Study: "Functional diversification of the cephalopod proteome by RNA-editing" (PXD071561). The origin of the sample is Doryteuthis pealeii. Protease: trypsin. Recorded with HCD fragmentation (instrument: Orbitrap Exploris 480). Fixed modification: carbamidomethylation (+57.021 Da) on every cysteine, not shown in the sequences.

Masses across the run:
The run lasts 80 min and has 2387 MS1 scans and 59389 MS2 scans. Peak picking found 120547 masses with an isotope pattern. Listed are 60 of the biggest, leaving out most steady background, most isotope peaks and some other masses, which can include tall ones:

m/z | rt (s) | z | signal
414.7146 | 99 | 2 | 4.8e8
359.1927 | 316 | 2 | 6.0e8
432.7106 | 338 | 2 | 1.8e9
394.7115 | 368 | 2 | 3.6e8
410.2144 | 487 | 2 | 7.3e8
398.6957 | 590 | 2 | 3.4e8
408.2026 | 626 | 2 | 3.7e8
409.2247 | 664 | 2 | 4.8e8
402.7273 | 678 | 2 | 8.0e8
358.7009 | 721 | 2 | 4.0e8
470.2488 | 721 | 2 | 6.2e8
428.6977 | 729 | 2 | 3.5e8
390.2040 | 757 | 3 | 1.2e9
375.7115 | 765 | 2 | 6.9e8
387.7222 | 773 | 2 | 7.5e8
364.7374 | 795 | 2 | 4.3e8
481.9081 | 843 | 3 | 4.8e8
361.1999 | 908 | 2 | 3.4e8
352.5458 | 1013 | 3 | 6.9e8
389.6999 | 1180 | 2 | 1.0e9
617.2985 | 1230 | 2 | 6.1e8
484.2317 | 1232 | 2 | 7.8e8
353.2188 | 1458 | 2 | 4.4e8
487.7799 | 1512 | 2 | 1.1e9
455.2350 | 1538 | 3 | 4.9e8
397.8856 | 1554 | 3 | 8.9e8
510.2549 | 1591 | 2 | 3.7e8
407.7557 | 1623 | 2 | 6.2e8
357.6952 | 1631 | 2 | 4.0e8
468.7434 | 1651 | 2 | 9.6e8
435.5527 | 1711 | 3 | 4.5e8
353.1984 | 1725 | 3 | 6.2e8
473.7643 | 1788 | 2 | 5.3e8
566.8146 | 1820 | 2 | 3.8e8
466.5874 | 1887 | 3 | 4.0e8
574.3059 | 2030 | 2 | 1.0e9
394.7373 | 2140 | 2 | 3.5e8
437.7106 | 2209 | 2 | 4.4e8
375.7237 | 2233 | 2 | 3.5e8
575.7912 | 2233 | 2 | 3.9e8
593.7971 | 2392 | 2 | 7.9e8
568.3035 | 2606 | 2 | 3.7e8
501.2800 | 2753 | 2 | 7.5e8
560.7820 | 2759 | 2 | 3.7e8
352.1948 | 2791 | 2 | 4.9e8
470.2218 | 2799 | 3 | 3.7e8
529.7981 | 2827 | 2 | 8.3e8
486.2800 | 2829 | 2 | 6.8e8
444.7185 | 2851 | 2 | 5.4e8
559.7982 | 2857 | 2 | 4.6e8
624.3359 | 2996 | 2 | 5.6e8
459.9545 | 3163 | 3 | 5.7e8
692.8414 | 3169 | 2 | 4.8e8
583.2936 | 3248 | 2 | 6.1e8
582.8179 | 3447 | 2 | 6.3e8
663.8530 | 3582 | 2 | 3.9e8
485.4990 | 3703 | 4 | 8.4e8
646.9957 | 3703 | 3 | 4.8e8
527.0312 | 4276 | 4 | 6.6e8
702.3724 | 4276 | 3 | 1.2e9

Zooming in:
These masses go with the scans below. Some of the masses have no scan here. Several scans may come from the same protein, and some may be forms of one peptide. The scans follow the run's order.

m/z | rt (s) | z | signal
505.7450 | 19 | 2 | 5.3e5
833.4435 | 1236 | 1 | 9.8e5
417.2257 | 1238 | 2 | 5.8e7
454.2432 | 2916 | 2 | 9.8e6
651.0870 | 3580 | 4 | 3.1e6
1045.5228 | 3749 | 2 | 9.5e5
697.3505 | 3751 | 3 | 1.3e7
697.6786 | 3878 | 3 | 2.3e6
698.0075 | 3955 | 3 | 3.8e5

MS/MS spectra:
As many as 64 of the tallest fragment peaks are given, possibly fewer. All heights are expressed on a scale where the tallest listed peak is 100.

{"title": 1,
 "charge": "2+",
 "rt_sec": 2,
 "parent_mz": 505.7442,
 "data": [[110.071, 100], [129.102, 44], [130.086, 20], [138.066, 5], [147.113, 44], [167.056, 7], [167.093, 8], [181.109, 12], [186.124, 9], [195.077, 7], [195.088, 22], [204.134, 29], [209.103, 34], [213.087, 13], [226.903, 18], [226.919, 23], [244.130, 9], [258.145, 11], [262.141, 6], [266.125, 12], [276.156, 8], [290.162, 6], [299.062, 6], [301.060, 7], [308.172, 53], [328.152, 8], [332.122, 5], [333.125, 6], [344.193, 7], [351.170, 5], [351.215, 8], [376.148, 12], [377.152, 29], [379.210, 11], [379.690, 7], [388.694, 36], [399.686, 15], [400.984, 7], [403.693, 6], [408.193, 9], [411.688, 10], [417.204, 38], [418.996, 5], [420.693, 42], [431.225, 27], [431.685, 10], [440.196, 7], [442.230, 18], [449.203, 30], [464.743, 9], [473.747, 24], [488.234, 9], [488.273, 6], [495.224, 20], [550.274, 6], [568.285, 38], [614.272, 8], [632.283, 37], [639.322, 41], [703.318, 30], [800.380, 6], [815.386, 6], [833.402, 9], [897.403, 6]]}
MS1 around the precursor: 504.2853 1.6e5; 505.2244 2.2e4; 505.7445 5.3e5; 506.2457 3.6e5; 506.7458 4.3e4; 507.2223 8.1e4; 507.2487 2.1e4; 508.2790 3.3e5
Match: IGHAHSGM(ox)GK (0.99)
From: Synapsin-1 (O76323, Doryteuthis pealeii)
Labelled peaks:
110.07  imm(H)
129.10  y1-H2O+
130.09  y1-NH3+
147.11  y1+
167.09  int GH-CO
181.11  int HA-CO
186.12  y2-H2O+
195.09  int GH
204.13  y2+
209.10  int HA
266.13  int GHA
290.16  b3-H2O+
308.17  b3+
344.19  y4-CH4SO+
351.17  y3+
351.22  a4+
379.21  b4+
388.69  y8-CH4SO++
408.19  y4+
411.69  y8-H2O++
417.20  y9-CH4SO++
420.69  y8++
431.23  y5-CH4SO+
440.20  y9-H2O++
449.20  y9++
473.75  parent-CH4SO++
495.22  y5+
568.29  y6-CH4SO+
614.27  y6-H2O+
632.28  y6+
639.32  y7-CH4SO+
703.32  y7+
800.38  b9-CH4SO+
833.40  y9-CH4SO+
897.40  y9+

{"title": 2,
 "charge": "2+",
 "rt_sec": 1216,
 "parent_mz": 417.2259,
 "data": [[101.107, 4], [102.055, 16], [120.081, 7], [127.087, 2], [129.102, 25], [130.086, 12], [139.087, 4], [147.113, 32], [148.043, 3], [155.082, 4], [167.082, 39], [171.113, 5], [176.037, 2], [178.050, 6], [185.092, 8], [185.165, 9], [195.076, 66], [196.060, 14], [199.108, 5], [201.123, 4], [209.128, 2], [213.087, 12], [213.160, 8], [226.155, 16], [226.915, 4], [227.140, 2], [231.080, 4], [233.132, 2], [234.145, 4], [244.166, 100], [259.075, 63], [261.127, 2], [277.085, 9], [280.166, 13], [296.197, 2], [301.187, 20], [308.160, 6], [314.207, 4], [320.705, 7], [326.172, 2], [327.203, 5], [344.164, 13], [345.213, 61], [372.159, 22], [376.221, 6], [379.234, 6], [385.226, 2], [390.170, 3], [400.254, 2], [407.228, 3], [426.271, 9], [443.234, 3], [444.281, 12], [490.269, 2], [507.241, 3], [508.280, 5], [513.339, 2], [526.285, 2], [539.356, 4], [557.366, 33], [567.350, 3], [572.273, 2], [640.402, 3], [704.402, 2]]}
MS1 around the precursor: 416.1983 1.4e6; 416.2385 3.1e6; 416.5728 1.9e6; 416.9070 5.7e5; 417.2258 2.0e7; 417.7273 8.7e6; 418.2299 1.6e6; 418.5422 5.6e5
Match: EM(ox)LVTPK (0.99)
From: Synapsin-1 (O76323, Doryteuthis pealeii)
Labelled peaks:
101.11  imm(K)
102.06  a1+
129.10  y1-H2O+
130.09  y1-NH3+
147.11  y1+
171.11  int TP-CO
185.17  int LV-CO
199.11  int TP
201.12  int VT
213.09  b2-CH4SO+
213.16  int LV
226.16  y2-H2O+
227.14  y2-NH3+
233.13  int M(ox)L-CO
244.17  y2+
259.08  b2-H2O+
261.13  int M(ox)L
277.09  b2+
296.20  int LVT-H2O
314.21  int LVT
326.17  b3-CH4SO+
327.20  y3-H2O+
345.21  y3+
372.16  b3-H2O+
385.23  parent-CH4SO++
390.17  b3+
426.27  y4-H2O+
444.28  y4+
526.29  b5-CH4SO+
539.36  y5-H2O+
557.37  y5+
572.27  b5-H2O+
640.40  y6-CH4SO+
704.40  y6+

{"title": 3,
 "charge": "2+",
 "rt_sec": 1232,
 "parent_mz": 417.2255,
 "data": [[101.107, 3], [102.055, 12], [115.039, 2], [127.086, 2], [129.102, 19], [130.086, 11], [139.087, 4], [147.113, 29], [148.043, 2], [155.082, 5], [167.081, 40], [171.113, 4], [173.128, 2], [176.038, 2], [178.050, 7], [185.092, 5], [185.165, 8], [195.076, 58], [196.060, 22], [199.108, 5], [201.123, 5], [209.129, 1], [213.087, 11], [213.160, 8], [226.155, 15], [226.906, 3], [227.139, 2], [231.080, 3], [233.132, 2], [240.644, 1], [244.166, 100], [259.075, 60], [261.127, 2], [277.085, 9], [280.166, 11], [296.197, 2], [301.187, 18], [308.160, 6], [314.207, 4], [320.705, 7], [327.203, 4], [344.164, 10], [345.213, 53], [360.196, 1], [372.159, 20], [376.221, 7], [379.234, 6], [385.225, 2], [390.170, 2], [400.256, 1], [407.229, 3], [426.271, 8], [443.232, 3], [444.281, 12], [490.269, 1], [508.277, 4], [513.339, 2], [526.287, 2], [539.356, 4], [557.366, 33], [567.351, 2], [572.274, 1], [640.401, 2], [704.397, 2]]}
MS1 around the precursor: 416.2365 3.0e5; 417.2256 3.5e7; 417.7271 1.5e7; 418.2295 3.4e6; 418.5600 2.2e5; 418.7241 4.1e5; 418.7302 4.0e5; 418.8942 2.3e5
The same precursor as scan 2 and at about the same time. Shared peaks include scan 2's b2+, b3+, y1+, y2+, y3+, y4+, y5+ and y6+.
Match: EM(ox)LVTPK (0.99)
From: Synapsin-1 (O76323, Doryteuthis pealeii)
Labelled peaks:
101.11  imm(K)
102.06  a1+
129.10  y1-H2O+
130.09  y1-NH3+
147.11  y1+
171.11  int TP-CO
173.13  int VT-CO
185.17  int LV-CO
199.11  int TP
201.12  int VT
213.09  b2-CH4SO+
213.16  int LV
226.16  y2-H2O+
227.14  y2-NH3+
233.13  int M(ox)L-CO
244.17  y2+
259.08  b2-H2O+
261.13  int M(ox)L
277.09  b2+
296.20  int LVT-H2O
314.21  int LVT
327.20  y3-H2O+
345.21  y3+
360.20  int M(ox)LV
372.16  b3-H2O+
385.23  parent-CH4SO++
390.17  b3+
426.27  y4-H2O+
444.28  y4+
526.29  b5-CH4SO+
539.36  y5-H2O+
557.37  y5+
572.27  b5-H2O+
640.40  y6-CH4SO+
704.40  y6+

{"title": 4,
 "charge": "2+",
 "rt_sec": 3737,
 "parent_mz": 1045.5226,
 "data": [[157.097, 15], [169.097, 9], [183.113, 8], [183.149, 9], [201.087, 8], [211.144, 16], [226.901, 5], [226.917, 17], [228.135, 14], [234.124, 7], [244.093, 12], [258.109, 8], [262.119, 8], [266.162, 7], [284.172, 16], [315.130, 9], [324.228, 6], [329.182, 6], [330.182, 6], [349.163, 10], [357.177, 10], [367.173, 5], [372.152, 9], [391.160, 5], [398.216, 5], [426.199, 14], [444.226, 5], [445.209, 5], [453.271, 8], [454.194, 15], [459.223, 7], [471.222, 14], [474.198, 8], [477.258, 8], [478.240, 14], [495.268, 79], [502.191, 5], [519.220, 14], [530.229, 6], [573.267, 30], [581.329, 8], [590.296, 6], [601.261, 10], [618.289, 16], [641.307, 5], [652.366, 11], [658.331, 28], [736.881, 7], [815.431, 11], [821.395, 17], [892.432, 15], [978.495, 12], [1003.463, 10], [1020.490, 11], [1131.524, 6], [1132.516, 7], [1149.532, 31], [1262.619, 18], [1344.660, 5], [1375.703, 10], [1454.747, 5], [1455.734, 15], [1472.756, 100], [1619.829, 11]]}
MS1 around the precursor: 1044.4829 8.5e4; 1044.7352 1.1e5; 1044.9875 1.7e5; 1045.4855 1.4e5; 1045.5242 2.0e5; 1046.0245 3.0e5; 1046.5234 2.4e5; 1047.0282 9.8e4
Match: VGAENFPLIEQAYYPNHK (0.99)
From: Synapsin-1 (O76323, Doryteuthis pealeii)
Labelled peaks:
157.10  b2+
183.15  int PL-CO
201.09  int AE
211.14  int PL
228.14  b3+
234.12  int NF-CO
244.09  int EN
258.11  int EQ
262.12  int NF
266.16  y2-H2O+
284.17  y2+
315.13  int AEN
324.23  int PLI
329.18  a4+
349.16  int PNH
357.18  b4+
372.15  int GAEN
391.16  int ENF
398.22  y3+
453.27  int PLIE
454.19  b5-NH3+
471.22  b5+
477.26  y4-H2O+
478.24  y4-NH3+
495.27  y4+
581.33  int PLIEQ
590.30  a6+
601.26  b6-NH3+
618.29  b6+
641.31  y5-NH3+
652.37  int PLIEQA
658.33  y5+
736.88  y12++
821.40  y6+
892.43  y7+
1003.46  y8-NH3+
1020.49  y8+
1131.52  y9-H2O+
1132.52  y9-NH3+
1149.53  y9+
1262.62  y10+
1375.70  y11+
1454.75  y12-H2O+
1455.73  y12-NH3+
1472.76  y12+
1619.83  y13+

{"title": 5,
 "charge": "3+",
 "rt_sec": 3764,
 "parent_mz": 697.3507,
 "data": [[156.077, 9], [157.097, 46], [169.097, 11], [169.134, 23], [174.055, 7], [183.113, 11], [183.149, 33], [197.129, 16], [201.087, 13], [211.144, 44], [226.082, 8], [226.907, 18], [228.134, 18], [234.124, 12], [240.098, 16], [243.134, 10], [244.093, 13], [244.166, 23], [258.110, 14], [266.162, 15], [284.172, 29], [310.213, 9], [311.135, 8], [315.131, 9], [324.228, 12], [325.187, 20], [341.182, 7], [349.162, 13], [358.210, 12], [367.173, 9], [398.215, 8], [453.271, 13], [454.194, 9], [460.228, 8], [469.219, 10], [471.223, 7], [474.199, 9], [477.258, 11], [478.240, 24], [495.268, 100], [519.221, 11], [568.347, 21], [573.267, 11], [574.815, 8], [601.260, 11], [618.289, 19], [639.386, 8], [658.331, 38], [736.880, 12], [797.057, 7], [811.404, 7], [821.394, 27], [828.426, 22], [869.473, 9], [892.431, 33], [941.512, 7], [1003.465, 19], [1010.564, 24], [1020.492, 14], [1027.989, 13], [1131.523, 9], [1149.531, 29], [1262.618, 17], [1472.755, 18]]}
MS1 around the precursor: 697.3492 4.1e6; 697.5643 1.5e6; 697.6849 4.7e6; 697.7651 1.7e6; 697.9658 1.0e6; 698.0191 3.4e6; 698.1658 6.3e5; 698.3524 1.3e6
The same neutral mass as scan 4, at another charge and at about the same time. Shared peaks include scan 4's y5+, y6+, y7+, y8+, y9+, y10+, y12+ and y12++.
Match: VGAENFPLIEQAYYPNHK (0.99)
From: Synapsin-1 (O76323, Doryteuthis pealeii)
Labelled peaks:
157.10  b2+
183.15  int PL-CO
201.09  int AE
211.14  int PL
226.08  int EN-H2O
228.13  b3+
240.10  int EQ-H2O
243.13  int IE
244.09  int EN
258.11  int EQ
266.16  y2-H2O+
284.17  y2+
315.13  int AEN
324.23  int PLI
349.16  int PNH
358.21  int FPL
398.22  y3+
453.27  int PLIE
454.19  b5-NH3+
471.22  b5+
477.26  y4-H2O+
478.24  y4-NH3+
495.27  y4+
601.26  b6-NH3+
618.29  b6+
658.33  y5+
736.88  y12++
811.40  b8-NH3+
821.39  y6+
828.43  b8+
892.43  y7+
941.51  b9+
1003.47  y8-NH3+
1020.49  y8+
1131.52  y9-H2O+
1149.53  y9+
1262.62  y10+
1472.76  y12+

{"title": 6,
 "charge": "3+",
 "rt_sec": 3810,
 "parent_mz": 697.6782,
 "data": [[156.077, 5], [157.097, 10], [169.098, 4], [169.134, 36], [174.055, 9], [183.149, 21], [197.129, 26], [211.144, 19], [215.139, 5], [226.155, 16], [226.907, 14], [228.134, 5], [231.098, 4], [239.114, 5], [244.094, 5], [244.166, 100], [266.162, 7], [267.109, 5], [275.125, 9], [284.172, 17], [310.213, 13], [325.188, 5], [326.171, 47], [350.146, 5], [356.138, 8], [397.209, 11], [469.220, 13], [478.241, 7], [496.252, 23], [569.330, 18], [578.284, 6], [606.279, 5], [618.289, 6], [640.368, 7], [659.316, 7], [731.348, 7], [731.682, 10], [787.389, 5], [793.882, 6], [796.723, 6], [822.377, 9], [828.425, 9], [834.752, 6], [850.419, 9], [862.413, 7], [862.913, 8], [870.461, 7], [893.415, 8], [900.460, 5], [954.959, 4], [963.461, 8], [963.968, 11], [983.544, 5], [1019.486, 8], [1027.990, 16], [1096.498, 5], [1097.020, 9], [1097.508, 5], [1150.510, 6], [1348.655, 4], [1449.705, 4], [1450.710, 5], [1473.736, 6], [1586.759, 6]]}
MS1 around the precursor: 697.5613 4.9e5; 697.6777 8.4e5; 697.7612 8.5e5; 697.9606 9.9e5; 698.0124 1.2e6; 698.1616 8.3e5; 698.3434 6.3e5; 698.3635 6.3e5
Against scan 4, the neutral mass is about 0.98 Da heavier. Shared peaks include scan 4's b2+, b3+, b6+ and y2+. Moved by the same mass: that scan's y4+ to 496.25, y5+ to 659.32, y6+ to 822.38, y7+ to 893.42, y9+ to 1150.51.
Match: VGAENFPLIEQAYYPN(deam)HK (0.98)
From: Synapsin-1 (O76323, Doryteuthis pealeii)
Labelled peaks:
157.10  b2+
228.13  b3+
266.16  y2-H2O+
284.17  y2+
478.24  y4-H2O+
496.25  y4+
618.29  b6+
659.32  y5+
822.38  y6+
828.43  b8+
893.42  y7+
1150.51  y9+
1473.74  y12+

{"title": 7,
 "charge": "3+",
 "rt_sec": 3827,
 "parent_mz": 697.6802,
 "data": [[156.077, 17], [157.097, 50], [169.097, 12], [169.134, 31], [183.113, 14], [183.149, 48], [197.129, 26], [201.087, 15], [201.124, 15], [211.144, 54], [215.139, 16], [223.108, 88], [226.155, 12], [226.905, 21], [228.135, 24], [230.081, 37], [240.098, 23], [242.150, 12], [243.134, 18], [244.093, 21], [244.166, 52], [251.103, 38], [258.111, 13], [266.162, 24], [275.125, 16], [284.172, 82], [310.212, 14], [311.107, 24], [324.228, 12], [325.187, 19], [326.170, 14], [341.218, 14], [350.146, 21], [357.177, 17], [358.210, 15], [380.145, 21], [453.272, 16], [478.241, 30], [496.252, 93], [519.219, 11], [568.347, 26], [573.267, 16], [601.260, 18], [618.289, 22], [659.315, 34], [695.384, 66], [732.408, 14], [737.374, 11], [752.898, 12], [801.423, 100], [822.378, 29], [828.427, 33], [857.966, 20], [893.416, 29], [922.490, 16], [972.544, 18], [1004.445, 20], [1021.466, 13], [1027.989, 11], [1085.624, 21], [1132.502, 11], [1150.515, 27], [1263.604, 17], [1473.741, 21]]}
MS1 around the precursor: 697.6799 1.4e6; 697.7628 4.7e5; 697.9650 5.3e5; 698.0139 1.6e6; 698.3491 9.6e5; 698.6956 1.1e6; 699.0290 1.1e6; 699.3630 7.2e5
Same precursor as scan 6 and at about the same time. Recurring here: scan 6's b8+, y2+, y4+, y5+, y6+, y7+, y9+ and y12+.
Match: VGAENFPLIEQAYYPN(deam)HK (0.98)
From: Synapsin-1 (O76323, Doryteuthis pealeii)
Labelled peaks:
157.10  b2+
228.14  b3+
240.10  int GAE-H2O
258.11  int GAE
266.16  y2-H2O+
284.17  y2+
324.23  int PLI
350.15  int PN(deam)H
357.18  b4+
453.27  int PLIE
478.24  y4-H2O+
496.25  y4+
601.26  b6-NH3+
618.29  b6+
659.32  y5+
737.37  y12++
822.38  y6+
828.43  b8+
893.42  y7+
1004.45  y8-NH3+
1021.47  y8+
1132.50  y9-H2O+
1150.52  y9+
1263.60  y10+
1473.74  y12+

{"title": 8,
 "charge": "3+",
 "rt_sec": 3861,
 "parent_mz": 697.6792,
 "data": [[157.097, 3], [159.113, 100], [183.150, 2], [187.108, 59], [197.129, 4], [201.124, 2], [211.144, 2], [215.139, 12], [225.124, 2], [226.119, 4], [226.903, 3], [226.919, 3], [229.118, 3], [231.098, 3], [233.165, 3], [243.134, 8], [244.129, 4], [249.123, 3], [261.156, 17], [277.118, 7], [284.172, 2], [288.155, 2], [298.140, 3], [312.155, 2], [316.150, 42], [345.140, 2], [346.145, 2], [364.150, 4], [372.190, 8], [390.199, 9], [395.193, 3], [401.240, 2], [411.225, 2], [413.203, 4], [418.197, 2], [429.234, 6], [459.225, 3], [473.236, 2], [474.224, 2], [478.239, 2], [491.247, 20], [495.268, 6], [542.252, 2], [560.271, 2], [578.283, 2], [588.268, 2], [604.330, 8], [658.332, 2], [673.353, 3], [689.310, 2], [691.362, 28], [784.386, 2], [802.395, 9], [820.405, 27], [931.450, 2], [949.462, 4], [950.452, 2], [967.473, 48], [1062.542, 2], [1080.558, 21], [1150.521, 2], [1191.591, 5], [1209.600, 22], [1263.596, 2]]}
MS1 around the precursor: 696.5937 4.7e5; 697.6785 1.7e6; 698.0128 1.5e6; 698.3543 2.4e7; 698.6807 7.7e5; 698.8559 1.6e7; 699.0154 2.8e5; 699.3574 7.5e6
Same precursor as scan 6. A modification may sit on another residue here, which would move the fragments between the two sites. Shared peaks include scan 6's b2+, y2+ and y9+.
Match: VGAENFPLIEQ(deam)AYYPNHK (0.60); alternatively anything else (0.40)
From: Synapsin-1 (O76323, Doryteuthis pealeii), if the peptide is right
Labelled peaks:
157.10  b2+
284.17  y2+
478.24  y4-NH3+
495.27  y4+
658.33  y5+
802.40  y13-NH3++
1150.52  y9+
1263.60  y10+

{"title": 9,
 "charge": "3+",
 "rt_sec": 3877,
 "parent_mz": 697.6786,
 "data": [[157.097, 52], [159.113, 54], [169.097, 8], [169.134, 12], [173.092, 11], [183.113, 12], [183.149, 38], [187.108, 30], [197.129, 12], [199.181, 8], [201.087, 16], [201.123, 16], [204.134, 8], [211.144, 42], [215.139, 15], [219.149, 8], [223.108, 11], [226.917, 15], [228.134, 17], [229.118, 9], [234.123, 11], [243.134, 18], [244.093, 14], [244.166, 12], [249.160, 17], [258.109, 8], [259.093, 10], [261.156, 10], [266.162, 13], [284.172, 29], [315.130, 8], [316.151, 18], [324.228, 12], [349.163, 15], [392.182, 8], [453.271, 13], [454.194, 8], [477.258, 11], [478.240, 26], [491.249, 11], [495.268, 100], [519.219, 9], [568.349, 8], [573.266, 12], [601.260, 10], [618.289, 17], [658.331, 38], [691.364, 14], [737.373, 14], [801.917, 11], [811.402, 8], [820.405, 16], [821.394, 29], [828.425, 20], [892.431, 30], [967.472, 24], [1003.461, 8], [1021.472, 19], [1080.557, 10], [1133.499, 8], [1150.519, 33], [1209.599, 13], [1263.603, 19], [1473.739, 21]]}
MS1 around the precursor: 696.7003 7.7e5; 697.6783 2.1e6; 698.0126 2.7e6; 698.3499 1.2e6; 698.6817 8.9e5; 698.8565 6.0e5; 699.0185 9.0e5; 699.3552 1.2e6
Same precursor as scan 6. A modification may sit on another residue here, which would move the fragments between the two sites. Recurring here: that scan's b2+, b3+, b6+, b8+, y2+, y9+ and y12+.
Match: VGAENFPLIEQ(deam)AYYPNHK (0.99)
From: Synapsin-1 (O76323, Doryteuthis pealeii)
Labelled peaks:
157.10  b2+
173.09  int AE-CO
183.15  int PL-CO
201.09  int AE
211.14  int PL
215.14  int IE-CO
228.13  b3+
243.13  int IE
244.09  int EN
258.11  int GAE
259.09  int EQ(deam)
266.16  y2-H2O+
284.17  y2+
315.13  int AEN
324.23  int PLI
349.16  int PNH
453.27  int PLIE
454.19  b5-NH3+
477.26  y4-H2O+
478.24  y4-NH3+
495.27  y4+
601.26  b6-NH3+
618.29  b6+
658.33  y5+
737.37  y12++
811.40  b8-NH3+
821.39  y6+
828.43  b8+
892.43  y7+
1021.47  y8+
1133.50  y9-NH3+
1150.52  y9+
1263.60  y10+
1473.74  y12+

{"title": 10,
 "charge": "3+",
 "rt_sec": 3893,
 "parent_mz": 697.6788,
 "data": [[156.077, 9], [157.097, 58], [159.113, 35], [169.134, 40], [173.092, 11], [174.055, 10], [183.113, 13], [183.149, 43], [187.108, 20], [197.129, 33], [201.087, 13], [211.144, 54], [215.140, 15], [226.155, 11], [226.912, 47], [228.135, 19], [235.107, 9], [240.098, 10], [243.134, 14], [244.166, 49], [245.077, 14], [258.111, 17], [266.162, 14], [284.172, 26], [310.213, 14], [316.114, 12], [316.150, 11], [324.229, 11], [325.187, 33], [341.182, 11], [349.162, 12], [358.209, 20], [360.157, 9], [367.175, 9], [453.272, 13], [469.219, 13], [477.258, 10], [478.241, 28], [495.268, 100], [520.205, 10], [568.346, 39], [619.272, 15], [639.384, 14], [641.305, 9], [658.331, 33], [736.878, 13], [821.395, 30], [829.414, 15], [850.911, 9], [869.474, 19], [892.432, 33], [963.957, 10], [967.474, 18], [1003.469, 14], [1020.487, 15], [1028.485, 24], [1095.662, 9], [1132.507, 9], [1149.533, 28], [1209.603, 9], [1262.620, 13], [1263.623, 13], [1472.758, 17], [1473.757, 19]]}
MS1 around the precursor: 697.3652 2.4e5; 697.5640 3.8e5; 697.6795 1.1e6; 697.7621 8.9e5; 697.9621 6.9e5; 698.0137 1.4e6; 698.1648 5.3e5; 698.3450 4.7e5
Same precursor as scan 9 and at about the same time. A modification may sit on another residue here, which would move the fragments between the two sites. Recurring here: scan 9's b2+, b3+, y2+, y4+, y5+, y6+ and y7+.
Match: VGAEN(deam)FPLIEQAYYPNHK (0.95)
From: Synapsin-1 (O76323, Doryteuthis pealeii)
Labelled peaks:
157.10  b2+
228.14  b3+
240.10  int GAE-H2O
258.11  int GAE
266.16  y2-H2O+
284.17  y2+
316.11  int AEN(deam)
324.23  int PLI
349.16  int PNH
360.16  int N(deam)FP
453.27  int PLIE
477.26  y4-H2O+
478.24  y4-NH3+
495.27  y4+
619.27  b6+
641.31  y5-NH3+
658.33  y5+
736.88  y12++
821.40  y6+
829.41  b8+
892.43  y7+
963.96  b17-H2O++
1003.47  y8-NH3+
1020.49  y8+
1132.51  y9-NH3+
1149.53  y9+
1262.62  y10+
1263.62  y10+ M+1
1472.76  y12+
1473.76  y12+ M+1

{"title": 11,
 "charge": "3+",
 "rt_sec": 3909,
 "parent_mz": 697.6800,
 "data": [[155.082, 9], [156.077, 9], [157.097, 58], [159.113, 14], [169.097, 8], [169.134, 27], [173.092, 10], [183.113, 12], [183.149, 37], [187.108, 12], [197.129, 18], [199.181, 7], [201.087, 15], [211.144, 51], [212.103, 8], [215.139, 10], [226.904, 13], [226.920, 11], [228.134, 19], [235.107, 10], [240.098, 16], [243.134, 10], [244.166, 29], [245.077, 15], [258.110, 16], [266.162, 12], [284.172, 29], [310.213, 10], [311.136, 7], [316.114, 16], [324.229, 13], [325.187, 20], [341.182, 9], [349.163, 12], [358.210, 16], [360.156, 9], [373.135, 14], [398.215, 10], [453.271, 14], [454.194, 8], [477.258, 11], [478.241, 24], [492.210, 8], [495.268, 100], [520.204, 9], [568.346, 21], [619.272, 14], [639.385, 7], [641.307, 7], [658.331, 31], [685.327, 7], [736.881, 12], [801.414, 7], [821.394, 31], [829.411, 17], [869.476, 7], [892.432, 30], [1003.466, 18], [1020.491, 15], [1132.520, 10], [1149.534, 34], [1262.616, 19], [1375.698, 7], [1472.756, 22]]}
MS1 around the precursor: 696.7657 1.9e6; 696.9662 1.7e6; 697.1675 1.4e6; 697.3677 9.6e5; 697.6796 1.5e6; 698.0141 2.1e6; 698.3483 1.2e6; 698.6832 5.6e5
Same precursor as scan 7. A modification may sit on another residue here, which would move the fragments between the two sites. Recurring here: scan 7's b2+, b3+ and y2+.
Match: VGAEN(deam)FPLIEQAYYPNHK (0.95)
From: Synapsin-1 (O76323, Doryteuthis pealeii)
Labelled peaks:
157.10  b2+
173.09  int AE-CO
183.15  int PL-CO
201.09  int AE
211.14  int PL
212.10  int PN
215.14  int IE-CO
228.13  b3+
235.11  int AY
240.10  int EQ-H2O
243.13  int IE
245.08  int EN(deam)
258.11  int EQ
266.16  y2-H2O+
284.17  y2+
316.11  int AEN(deam)
324.23  int PLI
349.16  int PNH
358.21  int FPL
360.16  int N(deam)FP
373.14  int GAEN(deam)
398.22  y3+
453.27  int PLIE
454.19  b5-H2O+
477.26  y4-H2O+
478.24  y4-NH3+
492.21  int EQAY
495.27  y4+
619.27  b6+
641.31  y5-NH3+
658.33  y5+
736.88  y12++
801.41  y13-H2O++
821.39  y6+
829.41  b8+
892.43  y7+
1003.47  y8-NH3+
1020.49  y8+
1149.53  y9+
1262.62  y10+
1375.70  y11+
1472.76  y12+

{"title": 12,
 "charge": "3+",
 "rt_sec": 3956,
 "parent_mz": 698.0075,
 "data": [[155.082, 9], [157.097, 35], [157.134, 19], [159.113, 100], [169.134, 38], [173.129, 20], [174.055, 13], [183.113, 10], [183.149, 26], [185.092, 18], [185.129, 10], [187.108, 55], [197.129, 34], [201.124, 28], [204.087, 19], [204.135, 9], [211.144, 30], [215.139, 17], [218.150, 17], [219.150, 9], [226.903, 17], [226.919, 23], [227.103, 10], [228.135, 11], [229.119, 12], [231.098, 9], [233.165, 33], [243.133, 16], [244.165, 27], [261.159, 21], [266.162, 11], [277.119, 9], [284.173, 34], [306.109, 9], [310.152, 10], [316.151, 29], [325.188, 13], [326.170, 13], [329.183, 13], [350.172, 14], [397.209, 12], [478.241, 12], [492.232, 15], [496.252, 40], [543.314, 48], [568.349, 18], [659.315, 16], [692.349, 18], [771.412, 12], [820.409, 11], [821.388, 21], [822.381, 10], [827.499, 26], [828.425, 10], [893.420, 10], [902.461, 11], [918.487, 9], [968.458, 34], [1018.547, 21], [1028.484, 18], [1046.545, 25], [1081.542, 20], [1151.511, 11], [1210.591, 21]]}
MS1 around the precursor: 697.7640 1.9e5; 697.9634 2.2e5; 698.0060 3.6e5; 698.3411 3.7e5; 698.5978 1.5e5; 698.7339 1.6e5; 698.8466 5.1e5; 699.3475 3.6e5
Against scan 7, this peptide measures about 0.98 Da heavier. Shared peaks include that scan's b2+, b3+, b8+, y2+, y4+, y5+, y6+ and y7+. Shifted by that mass: that scan's y9+ to 1151.51.
Match: VGAENFPLIEQ(deam)AYYPN(deam)HK (0.95)
From: Synapsin-1 (O76323, Doryteuthis pealeii)
Labelled peaks:
157.10  b2+
228.14  b3+
266.16  y2-H2O+
284.17  y2+
478.24  y4-H2O+
496.25  y4+
659.32  y5+
822.38  y6+
828.43  b8+
893.42  y7+
968.46  y16++
1151.51  y9+

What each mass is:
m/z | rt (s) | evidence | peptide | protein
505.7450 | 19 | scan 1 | IGHAHSGM(ox)GK | Synapsin-1 (O76323)
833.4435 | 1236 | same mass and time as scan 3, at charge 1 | EM(ox)LVTPK | Synapsin-1 (O76323)
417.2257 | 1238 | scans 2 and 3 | EM(ox)LVTPK | Synapsin-1 (O76323)
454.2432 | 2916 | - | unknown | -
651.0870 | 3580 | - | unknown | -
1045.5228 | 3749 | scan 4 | VGAENFPLIEQAYYPNHK | Synapsin-1 (O76323)
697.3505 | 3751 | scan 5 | VGAENFPLIEQAYYPNHK | Synapsin-1 (O76323)
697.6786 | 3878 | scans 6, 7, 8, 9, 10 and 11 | VGAENFPLIEQ(deam)AYYPNHK | Synapsin-1 (O76323)
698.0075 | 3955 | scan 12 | VGAENFPLIEQ(deam)AYYPN(deam)HK | Synapsin-1 (O76323)

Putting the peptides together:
- Scans 1, 2, 3, 4, 5, 6, 7, 9, 10, 11 and 12: 3 peptides of Synapsin-1 (O76323, Doryteuthis pealeii). These scans cover residues 216-240 and 247-256 of its 503 residues. Scan 8 may belong here too.